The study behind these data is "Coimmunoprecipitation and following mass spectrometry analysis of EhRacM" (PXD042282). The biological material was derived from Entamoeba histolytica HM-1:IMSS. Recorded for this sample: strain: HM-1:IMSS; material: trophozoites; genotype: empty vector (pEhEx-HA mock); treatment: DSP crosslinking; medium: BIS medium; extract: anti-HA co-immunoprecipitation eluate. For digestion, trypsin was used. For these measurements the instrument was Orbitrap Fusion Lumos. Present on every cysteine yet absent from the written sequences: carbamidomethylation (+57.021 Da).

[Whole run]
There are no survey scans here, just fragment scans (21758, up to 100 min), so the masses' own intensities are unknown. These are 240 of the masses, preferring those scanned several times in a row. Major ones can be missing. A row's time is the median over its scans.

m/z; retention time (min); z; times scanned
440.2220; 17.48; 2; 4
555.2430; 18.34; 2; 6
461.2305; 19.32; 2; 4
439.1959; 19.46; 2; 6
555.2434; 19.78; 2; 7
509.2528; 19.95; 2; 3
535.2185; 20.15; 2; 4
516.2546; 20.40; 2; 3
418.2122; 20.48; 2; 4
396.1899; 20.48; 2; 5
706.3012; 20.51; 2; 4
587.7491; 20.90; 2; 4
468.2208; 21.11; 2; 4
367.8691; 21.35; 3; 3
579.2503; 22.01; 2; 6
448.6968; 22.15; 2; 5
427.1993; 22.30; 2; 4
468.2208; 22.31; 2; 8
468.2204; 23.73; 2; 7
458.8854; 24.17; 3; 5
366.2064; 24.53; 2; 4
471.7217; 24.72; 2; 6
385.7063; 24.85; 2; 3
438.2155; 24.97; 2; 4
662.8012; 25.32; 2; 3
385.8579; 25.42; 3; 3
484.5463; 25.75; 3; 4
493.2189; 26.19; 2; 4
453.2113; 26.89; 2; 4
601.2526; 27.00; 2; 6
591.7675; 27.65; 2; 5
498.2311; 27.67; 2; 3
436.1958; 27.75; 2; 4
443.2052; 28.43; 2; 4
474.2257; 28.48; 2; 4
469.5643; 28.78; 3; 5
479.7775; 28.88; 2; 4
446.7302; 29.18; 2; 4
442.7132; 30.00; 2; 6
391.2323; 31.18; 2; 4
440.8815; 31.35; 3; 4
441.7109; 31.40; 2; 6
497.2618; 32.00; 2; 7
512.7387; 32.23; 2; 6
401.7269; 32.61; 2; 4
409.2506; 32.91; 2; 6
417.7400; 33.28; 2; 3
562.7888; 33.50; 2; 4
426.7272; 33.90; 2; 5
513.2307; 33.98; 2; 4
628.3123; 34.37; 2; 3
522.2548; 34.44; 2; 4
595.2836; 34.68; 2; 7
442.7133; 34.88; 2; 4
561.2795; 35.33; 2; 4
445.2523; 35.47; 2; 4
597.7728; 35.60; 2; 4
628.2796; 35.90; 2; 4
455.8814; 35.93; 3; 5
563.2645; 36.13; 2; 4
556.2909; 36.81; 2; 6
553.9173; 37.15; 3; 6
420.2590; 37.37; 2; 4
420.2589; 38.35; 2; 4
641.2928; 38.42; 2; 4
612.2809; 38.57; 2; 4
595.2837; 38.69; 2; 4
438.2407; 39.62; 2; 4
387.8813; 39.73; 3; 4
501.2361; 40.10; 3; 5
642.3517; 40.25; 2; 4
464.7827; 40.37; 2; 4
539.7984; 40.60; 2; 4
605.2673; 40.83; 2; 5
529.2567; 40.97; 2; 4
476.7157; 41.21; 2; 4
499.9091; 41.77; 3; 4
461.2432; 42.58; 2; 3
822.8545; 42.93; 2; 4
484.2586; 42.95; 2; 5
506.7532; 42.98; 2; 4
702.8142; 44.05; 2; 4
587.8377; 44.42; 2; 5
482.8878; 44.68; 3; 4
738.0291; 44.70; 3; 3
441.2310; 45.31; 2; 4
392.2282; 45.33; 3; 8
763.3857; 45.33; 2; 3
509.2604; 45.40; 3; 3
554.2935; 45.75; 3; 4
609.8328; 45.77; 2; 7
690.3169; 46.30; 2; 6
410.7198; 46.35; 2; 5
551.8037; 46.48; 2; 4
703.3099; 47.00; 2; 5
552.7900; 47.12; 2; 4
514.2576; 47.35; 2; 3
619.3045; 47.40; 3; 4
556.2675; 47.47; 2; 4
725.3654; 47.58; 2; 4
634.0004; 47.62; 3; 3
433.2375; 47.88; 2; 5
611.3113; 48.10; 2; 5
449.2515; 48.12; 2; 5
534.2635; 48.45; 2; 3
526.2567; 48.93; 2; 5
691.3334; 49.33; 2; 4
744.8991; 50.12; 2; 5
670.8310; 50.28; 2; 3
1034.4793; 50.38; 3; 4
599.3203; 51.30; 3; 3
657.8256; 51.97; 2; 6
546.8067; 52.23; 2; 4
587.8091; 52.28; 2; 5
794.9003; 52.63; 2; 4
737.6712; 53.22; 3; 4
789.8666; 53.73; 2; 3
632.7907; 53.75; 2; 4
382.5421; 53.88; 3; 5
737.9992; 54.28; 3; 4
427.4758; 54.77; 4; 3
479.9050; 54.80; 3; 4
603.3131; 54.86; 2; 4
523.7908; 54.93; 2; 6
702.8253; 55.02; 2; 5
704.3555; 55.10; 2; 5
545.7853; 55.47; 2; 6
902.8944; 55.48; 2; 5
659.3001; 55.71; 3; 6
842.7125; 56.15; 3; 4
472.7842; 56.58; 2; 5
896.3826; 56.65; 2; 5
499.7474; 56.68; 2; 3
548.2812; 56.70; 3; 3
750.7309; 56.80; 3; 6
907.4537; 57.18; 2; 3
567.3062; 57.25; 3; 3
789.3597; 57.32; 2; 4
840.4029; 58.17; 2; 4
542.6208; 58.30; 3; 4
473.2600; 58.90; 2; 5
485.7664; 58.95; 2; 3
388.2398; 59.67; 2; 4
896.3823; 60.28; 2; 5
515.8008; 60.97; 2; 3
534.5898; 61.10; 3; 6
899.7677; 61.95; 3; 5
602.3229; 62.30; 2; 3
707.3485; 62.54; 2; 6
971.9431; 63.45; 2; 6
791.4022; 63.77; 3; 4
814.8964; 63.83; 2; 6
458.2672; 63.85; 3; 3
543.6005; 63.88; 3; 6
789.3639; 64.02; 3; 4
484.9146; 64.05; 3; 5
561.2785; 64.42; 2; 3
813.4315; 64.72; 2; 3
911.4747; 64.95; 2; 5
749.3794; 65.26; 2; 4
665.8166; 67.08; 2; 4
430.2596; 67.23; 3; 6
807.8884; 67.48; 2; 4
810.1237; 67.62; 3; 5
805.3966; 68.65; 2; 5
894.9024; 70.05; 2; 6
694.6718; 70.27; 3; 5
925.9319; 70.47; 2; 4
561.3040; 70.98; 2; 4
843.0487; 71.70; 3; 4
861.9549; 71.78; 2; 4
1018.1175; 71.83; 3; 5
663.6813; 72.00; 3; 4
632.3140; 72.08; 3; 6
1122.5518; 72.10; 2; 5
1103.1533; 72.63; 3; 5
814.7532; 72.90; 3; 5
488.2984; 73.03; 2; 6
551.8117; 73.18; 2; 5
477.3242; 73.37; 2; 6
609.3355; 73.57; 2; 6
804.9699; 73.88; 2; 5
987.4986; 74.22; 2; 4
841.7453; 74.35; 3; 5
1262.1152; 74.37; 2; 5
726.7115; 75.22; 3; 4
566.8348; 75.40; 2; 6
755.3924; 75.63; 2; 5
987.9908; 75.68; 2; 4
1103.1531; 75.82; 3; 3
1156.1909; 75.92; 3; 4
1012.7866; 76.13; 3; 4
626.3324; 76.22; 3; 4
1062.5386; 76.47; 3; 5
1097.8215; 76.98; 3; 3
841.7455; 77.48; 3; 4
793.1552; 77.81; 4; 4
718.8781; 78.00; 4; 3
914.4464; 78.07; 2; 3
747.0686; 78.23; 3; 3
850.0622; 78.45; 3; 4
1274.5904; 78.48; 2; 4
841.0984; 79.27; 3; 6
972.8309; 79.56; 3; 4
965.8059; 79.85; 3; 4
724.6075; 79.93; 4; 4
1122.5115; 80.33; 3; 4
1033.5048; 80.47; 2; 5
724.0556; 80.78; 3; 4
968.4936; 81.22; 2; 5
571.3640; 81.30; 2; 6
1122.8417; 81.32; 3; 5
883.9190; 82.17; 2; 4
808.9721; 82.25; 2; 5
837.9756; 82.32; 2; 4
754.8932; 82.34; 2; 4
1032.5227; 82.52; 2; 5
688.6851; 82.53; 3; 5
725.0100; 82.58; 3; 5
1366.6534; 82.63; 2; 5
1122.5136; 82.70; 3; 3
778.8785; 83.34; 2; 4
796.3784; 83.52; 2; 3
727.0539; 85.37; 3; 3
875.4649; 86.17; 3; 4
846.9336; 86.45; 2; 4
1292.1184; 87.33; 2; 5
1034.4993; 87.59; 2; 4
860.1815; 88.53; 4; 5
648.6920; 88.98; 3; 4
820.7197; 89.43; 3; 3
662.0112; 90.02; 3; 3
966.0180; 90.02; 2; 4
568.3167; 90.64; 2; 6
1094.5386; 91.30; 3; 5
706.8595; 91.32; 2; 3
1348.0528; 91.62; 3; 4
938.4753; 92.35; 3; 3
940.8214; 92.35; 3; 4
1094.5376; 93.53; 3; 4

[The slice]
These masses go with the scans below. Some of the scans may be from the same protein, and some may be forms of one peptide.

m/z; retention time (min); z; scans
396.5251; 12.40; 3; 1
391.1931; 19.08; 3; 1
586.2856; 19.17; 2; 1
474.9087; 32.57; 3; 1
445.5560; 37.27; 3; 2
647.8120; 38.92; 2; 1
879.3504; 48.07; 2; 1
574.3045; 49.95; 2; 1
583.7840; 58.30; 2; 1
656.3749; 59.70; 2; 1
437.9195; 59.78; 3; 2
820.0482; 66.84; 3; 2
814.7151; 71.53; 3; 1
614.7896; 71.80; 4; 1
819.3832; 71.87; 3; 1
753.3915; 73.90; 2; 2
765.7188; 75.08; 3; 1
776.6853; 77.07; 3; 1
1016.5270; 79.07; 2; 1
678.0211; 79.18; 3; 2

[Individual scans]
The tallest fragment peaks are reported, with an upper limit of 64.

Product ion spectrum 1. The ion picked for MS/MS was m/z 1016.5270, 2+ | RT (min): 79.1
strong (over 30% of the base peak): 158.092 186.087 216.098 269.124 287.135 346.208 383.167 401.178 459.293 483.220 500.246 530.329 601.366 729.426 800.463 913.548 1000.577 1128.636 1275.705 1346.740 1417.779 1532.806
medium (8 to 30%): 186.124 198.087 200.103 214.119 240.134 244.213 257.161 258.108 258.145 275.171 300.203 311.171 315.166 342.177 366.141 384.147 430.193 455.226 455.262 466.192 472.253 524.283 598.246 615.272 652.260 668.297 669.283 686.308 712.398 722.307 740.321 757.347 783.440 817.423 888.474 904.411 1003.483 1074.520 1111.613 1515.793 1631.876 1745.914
Potential peptides:
1) NATNVDAAFQSIAQAAIAQK [very strong, 99%]
Protein: Small GTPase Rab7A (EHI_192810, A0A8U0WPK6)
Fragment matches:
mz,ion
158.092,a2
186.087,b2
186.124,int(NV-CO)
198.087,int(TN-H2O)
200.103,int(AQ)
214.119,int(NV)
216.098,int(TN)
257.161,y2-H2O
258.108,int(DAA)
258.145,y2-NH3
269.124,b3-H2O
275.171,y2
287.135,b3
315.166,int(TNV)
342.177,int(AQAA)
346.208,y3
383.167,b4-H2O
384.147,b4-NH3
401.178,b4
430.193,int(TNVD)
459.293,y4
472.253,a5
483.220,b5-NH3
500.246,b5
530.329,y5
598.246,b6-NH3
601.366,y6
615.272,b6
668.297,b7-H2O
669.283,b7-NH3
686.308,b7
712.398,y7-NH3
729.426,y7
740.321,b8-NH3
757.347,b8
783.440,y8-NH3
800.463,y8
904.411,b9
913.548,y9
1000.577,y10
1111.613,y11-NH3
1128.636,y11
1275.705,y12
1346.740,y13
1417.779,y14
1532.806,y15
1631.876,y16
1745.914,y17

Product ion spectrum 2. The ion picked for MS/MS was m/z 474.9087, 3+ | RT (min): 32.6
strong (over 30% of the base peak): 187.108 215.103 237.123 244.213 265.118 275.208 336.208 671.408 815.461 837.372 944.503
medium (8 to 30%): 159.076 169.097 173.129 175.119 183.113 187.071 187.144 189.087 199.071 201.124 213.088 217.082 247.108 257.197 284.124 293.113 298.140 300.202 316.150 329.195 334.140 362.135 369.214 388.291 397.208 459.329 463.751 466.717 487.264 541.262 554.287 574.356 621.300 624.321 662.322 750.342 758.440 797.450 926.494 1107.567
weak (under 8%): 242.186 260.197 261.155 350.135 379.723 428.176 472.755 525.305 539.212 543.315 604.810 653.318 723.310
Potential peptides:
1) VDTYEGSPDAIKK [very strong, 99%]
Protein: Small GTPase Rab7A (EHI_192810, A0A8U0WPK6)
Fragment matches:
mz,ion
159.076,int(EG-CO)
187.071,int(EG)
187.108,a2
189.087,int(DT-CO)
199.071,int(DT-H2O)
213.088,int(PD)
215.103,b2
217.082,int(DT)
237.123,int(TY-CO)
242.186,int(IK)
247.108,int(TY-H2O)
257.197,y2-H2O
265.118,int(TY)
275.208,y2
284.124,int(PDA)
293.113,int(YE)
298.140,b3-H2O
316.150,b3
336.208,y6^2+
350.135,int(YEG)
379.723,y7^2+
388.291,y3
397.208,int(PDAI)
459.329,y4
463.751,y9-H2O^2+
472.755,y9^2+
525.305,int(PDAIK)
554.287,y10^2+
574.356,y5
604.810,y11^2+
653.318,y12-H2O^2+
662.322,y12^2+
671.408,y6
758.440,y7
797.450,y8-H2O
815.461,y8
926.494,y9-H2O
944.503,y9
1107.567,y10
Likely also present: ISEYEGPR (2+, m/z 475.73): y1 175.119, b2 201.124, y3 329.195, y5 621.300, y6 750.342, y7 837.372

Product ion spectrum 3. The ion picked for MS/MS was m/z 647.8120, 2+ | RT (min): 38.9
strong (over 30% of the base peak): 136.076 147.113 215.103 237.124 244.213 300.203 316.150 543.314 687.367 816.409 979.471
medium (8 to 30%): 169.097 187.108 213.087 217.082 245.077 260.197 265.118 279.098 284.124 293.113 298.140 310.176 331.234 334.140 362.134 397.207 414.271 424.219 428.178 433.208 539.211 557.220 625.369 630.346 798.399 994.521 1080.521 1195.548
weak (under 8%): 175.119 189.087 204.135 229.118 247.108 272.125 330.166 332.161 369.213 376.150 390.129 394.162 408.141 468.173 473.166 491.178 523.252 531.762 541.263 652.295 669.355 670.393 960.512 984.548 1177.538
Against scan 2, the neutral mass is about 128.09 Da lighter. Recurring here: that scan's b2 and b3. Shifted by that mass: that scan's y2 to 147.113 (y1 here), y3 to 260.197 (y2 here), y4 to 331.234 (y3 here), y6 to 543.314 (y5 here), y7 to 630.346 (y6 here).
Potential peptides:
1) VDTYEGSPDAIK [very strong, 99%]
Protein: Small GTPase Rab7A (EHI_192810, A0A8U0WPK6)
Fragment matches:
mz,ion
136.076,immonium Y
147.113,y1
187.108,a2
189.087,int(DT-CO)
213.087,int(PD)
215.103,b2
217.082,int(DT)
237.124,int(TY-CO)
247.108,int(TY-H2O)
260.197,y2
265.118,int(TY)
284.124,int(PDA)
293.113,int(YE)
298.140,b3-H2O
316.150,b3
331.234,y3
376.150,int(TYE-H2O)
394.162,int(TYE)
397.207,int(PDAI)
531.762,y10-H2O^2+
543.314,y5
630.346,y6
669.355,y7-H2O
687.367,y7
798.399,y8-H2O
816.409,y8
979.471,y9
1080.521,y10
1177.538,y11-H2O
1195.548,y11

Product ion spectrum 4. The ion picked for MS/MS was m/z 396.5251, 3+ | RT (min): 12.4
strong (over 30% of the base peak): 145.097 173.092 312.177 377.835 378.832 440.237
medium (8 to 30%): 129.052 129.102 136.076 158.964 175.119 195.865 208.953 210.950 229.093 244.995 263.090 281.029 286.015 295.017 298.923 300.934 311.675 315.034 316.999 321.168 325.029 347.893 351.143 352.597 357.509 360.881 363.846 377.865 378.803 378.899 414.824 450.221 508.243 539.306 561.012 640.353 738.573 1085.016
Potential peptides:
1) TAGGNM[+15.9949]TVQHR [very strong, 99%]
Protein: 60S ribosomal protein L34, putative (EHI_167050, C4LYA7)
Fragment matches:
mz,ion
145.097,a2
173.092,b2
175.119,y1
229.093,int(GGN)
311.675,y5-H2O^2+
312.177,y2
440.237,y3
508.243,y9^2+
539.306,y4
640.353,y5

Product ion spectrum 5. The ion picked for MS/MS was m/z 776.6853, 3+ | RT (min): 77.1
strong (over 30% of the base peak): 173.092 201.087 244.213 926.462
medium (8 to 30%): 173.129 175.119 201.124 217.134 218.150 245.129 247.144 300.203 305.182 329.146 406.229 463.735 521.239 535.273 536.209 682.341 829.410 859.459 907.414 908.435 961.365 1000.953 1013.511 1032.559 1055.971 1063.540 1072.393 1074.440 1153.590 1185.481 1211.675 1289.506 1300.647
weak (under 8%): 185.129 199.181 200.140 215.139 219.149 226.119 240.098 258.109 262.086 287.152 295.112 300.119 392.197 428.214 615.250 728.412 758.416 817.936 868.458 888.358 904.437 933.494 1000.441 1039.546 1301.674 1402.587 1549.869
Potential peptides:
1) AEQWCSEHFNIPFFETSAK [very strong, 99%]
Protein: Small GTPase Rab7A (EHI_192810, A0A8U0WPK6)
Fragment matches:
mz,ion
173.092,a2
200.140,y2-H2O
201.087,b2
201.124,y2-NH3
217.134,int(PF-CO)
218.150,y2
240.098,int(EQ-H2O)
245.129,int(PF)
258.109,int(EQ)
305.182,y3
329.146,b3
392.197,int(PFF)
406.229,y4
463.735,y8^2+
521.239,int(PFFE)
535.273,y5
682.341,y6
829.410,y7
907.414,y15^2+
926.462,y8
1039.546,y9
1153.590,y10
1289.506,b10
1300.647,y11
1402.587,b11

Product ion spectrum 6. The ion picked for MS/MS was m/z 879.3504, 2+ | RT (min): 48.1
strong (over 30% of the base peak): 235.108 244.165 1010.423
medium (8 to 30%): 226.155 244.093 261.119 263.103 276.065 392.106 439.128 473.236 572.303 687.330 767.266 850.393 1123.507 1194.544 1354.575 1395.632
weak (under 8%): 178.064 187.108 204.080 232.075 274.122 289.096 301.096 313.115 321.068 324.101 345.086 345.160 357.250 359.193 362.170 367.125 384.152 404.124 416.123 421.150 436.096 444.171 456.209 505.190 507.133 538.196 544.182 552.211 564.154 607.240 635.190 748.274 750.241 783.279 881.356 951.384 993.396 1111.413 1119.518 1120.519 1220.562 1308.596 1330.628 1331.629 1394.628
Potential peptides:
1) GADCCALCYDVNDPK [very strong, 99%]
Protein: Small GTPase Rab7A (EHI_192810, A0A8U0WPK6)
Fragment matches:
mz,ion
204.080,int(CA-CO)
226.155,y2-H2O
232.075,int(CA)
244.093,b3
244.165,y2
274.122,int(LC)
276.065,int(DC)
321.068,int(CC)
324.101,int(CY)
345.160,int(CAL)
359.193,y3
392.106,int(CCA)
404.124,b4
436.096,int(DCC)
439.128,int(CYD)
444.171,int(DVND)
456.209,y4-NH3
473.236,y4
505.190,int(CCAL)
507.133,int(ADCC)
538.196,int(CYDV)
552.211,int(LCYD)
564.154,b5
572.303,y5
635.190,b6
687.330,y6
748.274,b7
850.393,y7
993.396,y8-NH3
1010.423,y8
1123.507,y9
1194.544,y10
1354.575,y11

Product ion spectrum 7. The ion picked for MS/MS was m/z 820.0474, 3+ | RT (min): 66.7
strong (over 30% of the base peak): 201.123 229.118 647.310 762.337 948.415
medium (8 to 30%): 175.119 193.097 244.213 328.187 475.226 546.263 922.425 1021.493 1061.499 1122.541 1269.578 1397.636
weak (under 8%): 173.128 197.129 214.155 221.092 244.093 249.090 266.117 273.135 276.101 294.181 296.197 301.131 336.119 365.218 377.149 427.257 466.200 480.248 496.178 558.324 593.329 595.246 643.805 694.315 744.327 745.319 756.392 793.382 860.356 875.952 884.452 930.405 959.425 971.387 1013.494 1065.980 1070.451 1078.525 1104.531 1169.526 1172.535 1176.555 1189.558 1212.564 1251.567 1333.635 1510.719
Potential peptides:
1) DLVVDNHEVTM[+15.9949]QIWDTAGNER [very strong, 99%]
Protein: Small GTPase Rab7A (EHI_192810, A0A8U0WPK6)
Fragment matches:
mz,ion
175.119,y1
201.123,a2
229.118,b2
244.093,int(NE)
249.090,int(TM[+15.9949])
276.101,int(M[+15.9949]Q)
328.187,b3
377.149,int(TM[+15.9949]Q)
427.257,b4
466.200,y8-NH3^2+
475.226,y4
496.178,int(DNHE)
546.263,y5
647.310,y6
744.327,y7-H2O
762.337,y7
793.382,b7
922.425,b8
930.405,y8-H2O
948.415,y8
1021.493,b9
1061.499,y9
1065.980,y18^2+
1104.531,b10-H2O
1122.541,b10
1172.535,y10-NH3
1189.558,y10
1251.567,b11-H2O
1269.578,b11
1333.635,b12-CH4SO
1397.636,b12
1510.719,b13

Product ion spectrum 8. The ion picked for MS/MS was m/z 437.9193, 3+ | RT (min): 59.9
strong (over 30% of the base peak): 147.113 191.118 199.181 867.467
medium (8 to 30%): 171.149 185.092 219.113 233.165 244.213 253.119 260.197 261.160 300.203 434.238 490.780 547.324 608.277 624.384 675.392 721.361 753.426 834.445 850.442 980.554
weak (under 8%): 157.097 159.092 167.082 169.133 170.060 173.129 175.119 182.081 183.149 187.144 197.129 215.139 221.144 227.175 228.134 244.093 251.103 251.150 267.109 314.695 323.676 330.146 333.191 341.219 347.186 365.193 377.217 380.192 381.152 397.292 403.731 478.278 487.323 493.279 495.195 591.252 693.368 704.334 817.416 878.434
Potential peptides:
1) AFLINEHNLIK [very strong, 99%]
Protein: 60S ribosomal protein L34, putative (EHI_167050, C4LYA7)
Fragment matches:
mz,ion
147.113,y1
187.144,y3^2+
191.118,a2
199.181,int(LI-CO)
219.113,b2
227.175,int(LI)
228.134,int(IN)
233.165,int(FL-CO)
244.093,int(NE)
260.197,y2
261.160,int(FL)
267.109,int(EH)
341.219,int(LIN)
365.193,int(HNL)
377.217,y6^2+
381.152,int(NEH)
434.238,y7^2+
478.278,int(HNLI)
487.323,y4
490.780,y8^2+
495.195,int(NEHN)
547.324,y9^2+
624.384,y5
753.426,y6
850.442,y7-NH3
867.467,y7
980.554,y8

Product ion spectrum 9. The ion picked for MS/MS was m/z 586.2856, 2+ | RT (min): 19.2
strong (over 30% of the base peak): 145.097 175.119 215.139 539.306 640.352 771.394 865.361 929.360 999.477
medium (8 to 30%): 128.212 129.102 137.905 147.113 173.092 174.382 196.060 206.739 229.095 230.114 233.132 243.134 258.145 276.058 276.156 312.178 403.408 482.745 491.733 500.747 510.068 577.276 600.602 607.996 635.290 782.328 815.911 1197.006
Compared with scan 4, this peptide measures about 16.00 Da lighter. Recurring here: scan 4's b2, y1, y2, y4 and y5.
Potential peptides:
1) TAGGNMTVQHR [very strong, 99%]
Protein: 60S ribosomal protein L34, putative (EHI_167050, C4LYA7)
Fragment matches:
mz,ion
145.097,a2
173.092,b2
175.119,y1
229.095,int(GGN)
230.114,b3
312.178,y2
491.733,y9-NH3^2+
539.306,y4
577.276,p-H2O^2+
640.352,y5
771.394,y6
999.477,y9

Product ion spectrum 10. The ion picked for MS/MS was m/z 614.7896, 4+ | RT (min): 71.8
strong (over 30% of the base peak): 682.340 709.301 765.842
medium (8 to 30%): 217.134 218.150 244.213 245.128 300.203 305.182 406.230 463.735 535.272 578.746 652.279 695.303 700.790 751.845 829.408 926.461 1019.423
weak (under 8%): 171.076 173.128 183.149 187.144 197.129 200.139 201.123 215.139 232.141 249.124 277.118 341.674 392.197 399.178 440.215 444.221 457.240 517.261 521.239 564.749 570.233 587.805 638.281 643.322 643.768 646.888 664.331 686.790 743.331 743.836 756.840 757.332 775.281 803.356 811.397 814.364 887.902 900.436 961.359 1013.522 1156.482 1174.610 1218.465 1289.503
Relative to scan 5, the neutral mass is about 128.10 Da heavier. Recurring here: scan 5's y2, y3, y4, y5, y6, y7, y8 and y8^2+. Moved by the same mass: scan 5's b3 to 457.240 (b4 here).
Potential peptides:
1) KAEQWCSEHFNIPFFETSAK [very strong, 99%]
Protein: Small GTPase Rab7A (EHI_192810, A0A8U0WPK6)
Fragment matches:
mz,ion
200.139,b2
201.123,y2-NH3
217.134,int(PF-CO)
218.150,y2
245.128,int(PF)
249.124,int(FE-CO)
277.118,int(FE)
305.182,y3
341.674,y6^2+
392.197,int(PFF)
399.178,int(HFN)
406.230,y4
440.215,b4-NH3
457.240,b4
463.735,y8^2+
517.261,y5-H2O
521.239,int(PFFE)
535.272,y5
570.233,b9-NH3^2+
578.746,b9^2+
643.322,b5
643.768,b10-NH3^2+
652.279,b10^2+
664.331,y6-H2O
682.340,y6
700.790,b11-NH3^2+
709.301,b11^2+
756.840,b12-H2O^2+
757.332,b12-NH3^2+
765.842,b12^2+
803.356,b6
811.397,y7-H2O
814.364,b13^2+
829.408,y7
887.902,b14^2+
926.461,y8
1019.423,b8
1156.482,b9

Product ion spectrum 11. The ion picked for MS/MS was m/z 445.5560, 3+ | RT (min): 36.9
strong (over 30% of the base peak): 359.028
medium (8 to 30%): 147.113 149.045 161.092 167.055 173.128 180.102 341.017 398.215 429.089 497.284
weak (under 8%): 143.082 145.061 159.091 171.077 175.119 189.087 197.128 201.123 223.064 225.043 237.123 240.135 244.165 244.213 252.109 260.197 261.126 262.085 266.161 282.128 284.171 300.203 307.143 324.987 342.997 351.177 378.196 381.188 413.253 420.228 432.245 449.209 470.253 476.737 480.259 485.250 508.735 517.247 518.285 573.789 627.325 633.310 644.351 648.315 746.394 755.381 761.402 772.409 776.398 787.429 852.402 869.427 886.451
Potential peptides:
1) TSLM[+15.9949]NQFVNHK [very strong, 99%]
Protein: Small GTPase Rab7A (EHI_192810, A0A8U0WPK6)
Fragment matches:
mz,ion
147.113,y1
161.092,a2
171.077,b2-H2O
189.087,b2
266.161,y2-H2O
284.171,y2
351.177,int(VNH)
378.196,y6-NH3^2+
381.188,y3-NH3
398.215,y3
449.209,b4
480.259,y4-NH3
485.250,y8-CH4SO^2+
497.284,y4
508.735,y8-NH3^2+
517.247,y8^2+
573.789,y9^2+
627.325,y5-NH3
644.351,y5
755.381,y6-NH3
772.409,y6
869.427,y7-NH3
886.451,y7

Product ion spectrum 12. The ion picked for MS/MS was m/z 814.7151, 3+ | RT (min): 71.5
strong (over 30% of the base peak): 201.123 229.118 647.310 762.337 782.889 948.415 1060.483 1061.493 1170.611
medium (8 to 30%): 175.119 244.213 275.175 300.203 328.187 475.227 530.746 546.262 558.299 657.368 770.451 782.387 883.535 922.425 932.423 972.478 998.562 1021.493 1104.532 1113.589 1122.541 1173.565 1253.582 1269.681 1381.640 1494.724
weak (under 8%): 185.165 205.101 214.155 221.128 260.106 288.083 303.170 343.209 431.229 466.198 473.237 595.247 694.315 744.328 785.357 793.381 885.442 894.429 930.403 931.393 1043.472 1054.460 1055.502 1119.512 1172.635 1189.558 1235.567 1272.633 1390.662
Compared with scan 7, the neutral mass is about 16.00 Da lighter. The peaks in common include that scan's y1, y4, y5, y6, y7, y8, y9 and y10. Shifted by that mass: scan 7's b11 to 1253.582, b12 to 1381.640, b13 to 1494.724.
Potential peptides:
1) DLVVDNHEVTMQIWDTAGNER [very strong, 99%]
Protein: Small GTPase Rab7A (EHI_192810, A0A8U0WPK6)
Fragment matches:
mz,ion
175.119,y1
201.123,a2
229.118,b2
260.106,int(MQ)
328.187,b3
466.198,y8-NH3^2+
475.227,y4
546.262,y5
647.310,y6
744.328,y7-H2O
762.337,y7
793.381,b7
894.429,a8
922.425,b8
930.403,y8-H2O
931.393,y8-NH3
948.415,y8
1021.493,b9
1061.493,y9
1104.532,b10-H2O
1122.541,b10
1189.558,y10
1235.567,b11-H2O
1253.582,b11
1381.640,b12
1494.724,b13

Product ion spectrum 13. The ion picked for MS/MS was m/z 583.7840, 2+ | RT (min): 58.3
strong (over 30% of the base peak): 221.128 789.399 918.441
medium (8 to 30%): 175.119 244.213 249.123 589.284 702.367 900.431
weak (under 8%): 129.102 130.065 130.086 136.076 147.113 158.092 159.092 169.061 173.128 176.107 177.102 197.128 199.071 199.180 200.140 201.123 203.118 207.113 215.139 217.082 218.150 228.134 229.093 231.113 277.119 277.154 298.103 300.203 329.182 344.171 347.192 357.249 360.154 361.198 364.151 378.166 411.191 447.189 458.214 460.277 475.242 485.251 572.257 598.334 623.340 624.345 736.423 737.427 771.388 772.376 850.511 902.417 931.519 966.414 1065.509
Potential peptides:
1) TFESLNNWR [very strong, 99%]
Protein: Small GTPase Rab7A (EHI_192810, A0A8U0WPK6)
Fragment matches:
mz,ion
158.092,y1-NH3
159.092,immonium W
173.128,int(SL-CO)
175.119,y1
199.071,int(ES-H2O)
200.140,int(LN-CO)
201.123,int(SL)
217.082,int(ES)
221.128,a2
228.134,int(LN)
229.093,int(NN)
231.113,b2-H2O
249.123,b2
277.119,int(FE)
344.171,y2-NH3
360.154,b3-H2O
361.198,y2
364.151,int(FES)
378.166,b3
447.189,b4-H2O
458.214,y3-NH3
475.242,y3
572.257,y4-NH3
589.284,y4
702.367,y5
771.388,y6-H2O
772.376,y6-NH3
789.399,y6
900.431,y7-H2O
918.441,y7
1065.509,y8
Likely also present: EGELIYIEAK (2+, m/z 582.81): y1 147.113, y2 218.150, y3 347.192, y4 460.277, y5 623.340, y6 736.423

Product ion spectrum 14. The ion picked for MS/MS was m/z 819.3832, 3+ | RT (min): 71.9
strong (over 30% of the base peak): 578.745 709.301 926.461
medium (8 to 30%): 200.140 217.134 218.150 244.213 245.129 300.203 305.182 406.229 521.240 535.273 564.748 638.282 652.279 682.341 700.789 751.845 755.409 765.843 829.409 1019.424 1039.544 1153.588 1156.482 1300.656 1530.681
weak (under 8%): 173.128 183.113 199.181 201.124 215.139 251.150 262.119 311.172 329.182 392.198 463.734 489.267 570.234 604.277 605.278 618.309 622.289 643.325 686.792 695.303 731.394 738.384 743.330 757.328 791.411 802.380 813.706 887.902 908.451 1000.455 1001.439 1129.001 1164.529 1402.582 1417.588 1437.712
Same neutral mass as scan 10, at another charge and at about the same time. Recurring here: that scan's y2, y3, y4, y5, y6, y7, y8 and y8^2+.
Potential peptides:
1) KAEQWCSEHFNIPFFETSAK [very strong, 99%]
Protein: Small GTPase Rab7A (EHI_192810, A0A8U0WPK6)
Fragment matches:
mz,ion
183.113,b2-NH3
200.140,b2
201.124,y2-NH3
217.134,int(PF-CO)
218.150,y2
245.129,int(PF)
262.119,int(FN)
305.182,y3
311.172,b3-H2O
329.182,b3
392.198,int(PFF)
406.229,y4
463.734,y8^2+
521.240,int(PFFE)
535.273,y5
570.234,b9-NH3^2+
578.745,b9^2+
622.289,int(PFFET)
643.325,b5
652.279,b10^2+
682.341,y6
700.789,b11-NH3^2+
709.301,b11^2+
757.328,b12-NH3^2+
765.843,b12^2+
813.706,p-NH3^3+
829.409,y7
887.902,b14^2+
908.451,y8-H2O
926.461,y8
1000.455,y16^2+
1019.424,b8
1039.544,y9
1129.001,y18^2+
1153.588,y10
1156.482,b9
1164.529,y19^2+
1300.656,y11
1417.588,b11
1437.712,y12
1530.681,b12

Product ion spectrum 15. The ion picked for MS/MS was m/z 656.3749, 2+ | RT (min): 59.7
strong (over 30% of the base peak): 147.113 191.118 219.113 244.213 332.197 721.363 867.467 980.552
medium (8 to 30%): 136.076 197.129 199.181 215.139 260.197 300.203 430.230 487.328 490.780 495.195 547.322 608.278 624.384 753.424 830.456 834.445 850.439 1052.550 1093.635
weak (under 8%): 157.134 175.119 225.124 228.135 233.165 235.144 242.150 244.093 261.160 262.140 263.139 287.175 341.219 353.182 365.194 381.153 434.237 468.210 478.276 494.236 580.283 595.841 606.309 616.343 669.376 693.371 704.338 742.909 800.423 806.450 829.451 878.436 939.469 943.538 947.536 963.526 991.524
The same neutral mass as scan 8, in a different charge state and at about the same time. Shared peaks include that scan's y4, y5, y6, y7, y7^2+, y8, y8^2+ and y9^2+.
Potential peptides:
1) AFLINEHNLIK [very strong, 99%]
Protein: 60S ribosomal protein L34, putative (EHI_167050, C4LYA7)
Fragment matches:
mz,ion
147.113,y1
191.118,a2
219.113,b2
228.135,int(IN)
233.165,int(FL-CO)
244.093,int(NE)
260.197,y2
261.160,int(FL)
332.197,b3
341.219,int(LIN)
365.194,int(HNL)
381.153,int(NEH)
434.237,y7^2+
478.276,int(HNLI)
487.328,y4
490.780,y8^2+
494.236,int(INEH)
495.195,int(NEHN)
547.322,y9^2+
624.384,y5
753.424,y6
850.439,y7-NH3
867.467,y7
939.469,b8
963.526,y8-NH3
980.552,y8
1052.550,b9
1093.635,y9

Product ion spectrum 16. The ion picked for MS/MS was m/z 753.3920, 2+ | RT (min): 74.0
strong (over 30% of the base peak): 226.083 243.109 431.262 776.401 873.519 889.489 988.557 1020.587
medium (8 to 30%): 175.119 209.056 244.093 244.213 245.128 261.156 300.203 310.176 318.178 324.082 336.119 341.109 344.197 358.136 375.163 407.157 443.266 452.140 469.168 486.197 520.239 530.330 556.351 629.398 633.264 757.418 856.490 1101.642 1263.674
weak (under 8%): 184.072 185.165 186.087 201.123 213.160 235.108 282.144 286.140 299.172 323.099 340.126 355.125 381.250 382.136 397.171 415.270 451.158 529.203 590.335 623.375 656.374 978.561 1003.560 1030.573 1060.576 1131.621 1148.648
Potential peptides:
1) NQDQFPFVVLGNK [very strong, 99%]
Protein: Small GTPase Rab7A (EHI_192810, A0A8U0WPK6)
Fragment matches:
mz,ion
185.165,int(VL-CO)
213.160,int(VL)
226.083,b2-NH3
243.109,b2
244.093,int(QD)
245.128,int(FP)
261.156,y2
318.178,y3
340.126,b3-H2O
341.109,b3-NH3
344.197,int(PFV)
358.136,b3
431.262,y4
443.266,int(PFVV)
469.168,b4-NH3
486.197,b4
530.330,y5
556.351,int(PFVVL)
629.398,y6
633.264,b5
856.490,y8-NH3
873.519,y8
1003.560,y9-NH3
1020.587,y9
1131.621,y10-NH3
1148.648,y10
1263.674,y11

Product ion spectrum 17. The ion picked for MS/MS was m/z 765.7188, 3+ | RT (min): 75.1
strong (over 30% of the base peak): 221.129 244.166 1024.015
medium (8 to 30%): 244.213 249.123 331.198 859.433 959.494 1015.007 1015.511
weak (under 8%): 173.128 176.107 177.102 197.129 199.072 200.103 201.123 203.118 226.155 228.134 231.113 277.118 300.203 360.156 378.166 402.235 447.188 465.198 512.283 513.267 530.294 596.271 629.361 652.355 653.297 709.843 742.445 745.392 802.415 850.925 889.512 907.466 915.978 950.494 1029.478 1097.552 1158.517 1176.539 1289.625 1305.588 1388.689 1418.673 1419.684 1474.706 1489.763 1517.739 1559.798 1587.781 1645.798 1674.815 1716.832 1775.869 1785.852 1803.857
Potential peptides:
1) TFESLNNWREEFLVQASPK [very strong, 99%]
Protein: Small GTPase Rab7A (EHI_192810, A0A8U0WPK6)
Fragment matches:
mz,ion
173.128,int(SL-CO)
200.103,int(QA)
201.123,int(SL)
221.129,a2
226.155,y2-H2O
228.134,int(LN)
231.113,b2-H2O
244.166,y2
249.123,b2
277.118,int(FE)
331.198,y3
360.156,b3-H2O
378.166,b3
402.235,y4
447.188,b4-H2O
465.198,b4
512.283,y5-H2O
513.267,y5-NH3
530.294,y5
629.361,y6
652.355,y11^2+
742.445,y7
745.392,y12^2+
802.415,y13^2+
850.925,y14-NH3^2+
859.433,y14^2+
889.512,y8
907.466,y15-NH3^2+
915.978,y15^2+
950.494,y16-H2O^2+
959.494,y16^2+
1015.007,y17-H2O^2+
1015.511,y17-NH3^2+
1024.015,y17^2+
1097.552,y18^2+

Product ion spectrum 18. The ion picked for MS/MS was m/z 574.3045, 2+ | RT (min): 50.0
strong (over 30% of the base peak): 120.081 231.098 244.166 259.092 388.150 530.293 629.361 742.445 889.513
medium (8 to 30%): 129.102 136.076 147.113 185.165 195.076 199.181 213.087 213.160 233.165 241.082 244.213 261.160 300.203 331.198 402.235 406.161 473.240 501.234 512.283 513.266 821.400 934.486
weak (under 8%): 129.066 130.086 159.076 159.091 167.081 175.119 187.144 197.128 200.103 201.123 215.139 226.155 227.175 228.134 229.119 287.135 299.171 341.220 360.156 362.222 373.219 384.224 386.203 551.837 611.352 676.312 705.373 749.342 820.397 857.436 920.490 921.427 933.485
Against scan 17, the neutral mass is about 1147.54 Da lighter. The peaks in common include scan 17's y2, y3, y4, y5, y6, y7 and y8.
Potential peptides:
1) EEFLVQASPK [very strong, 99%]
Protein: Small GTPase Rab7A (EHI_192810, A0A8U0WPK6)
Fragment matches:
mz,ion
120.081,immonium F
129.102,y1-H2O
130.086,y1-NH3
147.113,y1
159.076,int(AS)
185.165,int(LV-CO)
200.103,int(QA)
213.160,int(LV)
226.155,y2-H2O
228.134,int(VQ)
231.098,a2
233.165,int(FL-CO)
241.082,b2-H2O
244.166,y2
259.092,b2
261.160,int(FL)
287.135,int(QAS)
299.171,int(VQA)
331.198,y3
341.220,int(LVQ)
384.224,y4-H2O
386.203,int(VQAS)
388.150,b3-H2O
402.235,y4
406.161,b3
501.234,b4-H2O
512.283,y5-H2O
513.266,y5-NH3
530.293,y5
611.352,y6-H2O
629.361,y6
742.445,y7
889.513,y8

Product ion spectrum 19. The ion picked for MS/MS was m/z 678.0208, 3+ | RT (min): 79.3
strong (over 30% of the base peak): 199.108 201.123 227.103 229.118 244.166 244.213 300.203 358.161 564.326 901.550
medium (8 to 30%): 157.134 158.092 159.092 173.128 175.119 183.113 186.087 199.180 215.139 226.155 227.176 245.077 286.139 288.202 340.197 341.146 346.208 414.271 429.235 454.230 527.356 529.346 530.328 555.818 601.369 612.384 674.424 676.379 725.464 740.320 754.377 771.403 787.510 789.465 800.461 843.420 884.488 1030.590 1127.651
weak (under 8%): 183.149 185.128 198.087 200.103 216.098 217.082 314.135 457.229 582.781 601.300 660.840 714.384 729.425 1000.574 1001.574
Same neutral mass as scan 1, in a different charge state and at about the same time. Recurring here: that scan's b2, y3, y5, y6, y7, y8 and y10.
Potential peptides:
1) NATNVDAAFQSIAQAAIAQK [strong, 90%]
Protein: Small GTPase Rab7A (EHI_192810, A0A8U0WPK6)
Fragment matches:
mz,ion
158.092,a2
186.087,b2
346.208,y3
530.328,y5
555.818,y11-H2O^2+
601.369,y6
729.425,y7
740.320,b8-NH3
800.461,y8
1000.574,y10
1001.574,y10 13C
Likely also present: IDPENLFIGIPK (2+, m/z 678.38): b2 229.118, y2 244.166, y4 414.271, y5 527.356, y6 674.424, y7 787.510, y8 901.550, y9 1030.590, y10 1127.651

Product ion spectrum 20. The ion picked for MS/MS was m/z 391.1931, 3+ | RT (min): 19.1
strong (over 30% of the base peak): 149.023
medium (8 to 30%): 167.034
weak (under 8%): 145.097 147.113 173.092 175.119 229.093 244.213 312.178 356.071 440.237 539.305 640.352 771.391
The same neutral mass as scan 9, at another charge and at about the same time. The peaks in common include scan 9's b2, y1, y2, y4, y5 and y6.
Potential peptides:
1) TAGGNMTVQHR [strong, 90%]
Protein: 60S ribosomal protein L34, putative (EHI_167050, C4LYA7)
Fragment matches:
mz,ion
145.097,a2
173.092,b2
175.119,y1
312.178,y2
440.237,y3
539.305,y4
640.352,y5
771.391,y6

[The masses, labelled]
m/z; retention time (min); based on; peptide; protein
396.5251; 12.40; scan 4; TAGGNM[+15.9949]TVQHR; 60S ribosomal protein L34, putative (C4LYA7)
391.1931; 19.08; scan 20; TAGGNMTVQHR; 60S ribosomal protein L34, putative (C4LYA7)
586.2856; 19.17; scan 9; TAGGNMTVQHR; 60S ribosomal protein L34, putative (C4LYA7)
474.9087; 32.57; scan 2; VDTYEGSPDAIKK; Small GTPase Rab7A (A0A8U0WPK6)
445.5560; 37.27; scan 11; TSLM[+15.9949]NQFVNHK; Small GTPase Rab7A (A0A8U0WPK6)
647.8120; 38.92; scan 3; VDTYEGSPDAIK; Small GTPase Rab7A (A0A8U0WPK6)
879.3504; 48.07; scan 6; GADCCALCYDVNDPK; Small GTPase Rab7A (A0A8U0WPK6)
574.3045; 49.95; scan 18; EEFLVQASPK; Small GTPase Rab7A (A0A8U0WPK6)
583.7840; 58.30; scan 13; TFESLNNWR; Small GTPase Rab7A (A0A8U0WPK6)
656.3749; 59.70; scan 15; AFLINEHNLIK; 60S ribosomal protein L34, putative (C4LYA7)
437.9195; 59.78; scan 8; AFLINEHNLIK; 60S ribosomal protein L34, putative (C4LYA7)
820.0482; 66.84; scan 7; DLVVDNHEVTM[+15.9949]QIWDTAGNER; Small GTPase Rab7A (A0A8U0WPK6)
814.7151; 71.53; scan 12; DLVVDNHEVTMQIWDTAGNER; Small GTPase Rab7A (A0A8U0WPK6)
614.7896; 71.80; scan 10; KAEQWCSEHFNIPFFETSAK; Small GTPase Rab7A (A0A8U0WPK6)
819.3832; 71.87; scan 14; KAEQWCSEHFNIPFFETSAK; Small GTPase Rab7A (A0A8U0WPK6)
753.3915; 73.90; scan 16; NQDQFPFVVLGNK; Small GTPase Rab7A (A0A8U0WPK6)
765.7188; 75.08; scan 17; TFESLNNWREEFLVQASPK; Small GTPase Rab7A (A0A8U0WPK6)
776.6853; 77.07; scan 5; AEQWCSEHFNIPFFETSAK; Small GTPase Rab7A (A0A8U0WPK6)
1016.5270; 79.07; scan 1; NATNVDAAFQSIAQAAIAQK; Small GTPase Rab7A (A0A8U0WPK6)
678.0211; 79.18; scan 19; NATNVDAAFQSIAQAAIAQK; Small GTPase Rab7A (A0A8U0WPK6)

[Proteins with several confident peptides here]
- Scans 1, 2, 3, 5, 6, 7, 10, 11, 12, 13, 14, 16, 17, 18 and 19: 12 peptides of Small GTPase Rab7A (EHI_192810, A0A8U0WPK6). These scans cover residues 21-31, 48-68 and 79-178 of its 206 residues.
- Scans 4, 8, 9, 15 and 20: 2 peptides of 60S ribosomal protein L34, putative (EHI_167050, C4LYA7). These scans cover residues 25-35 and 92-102 of its 137 residues.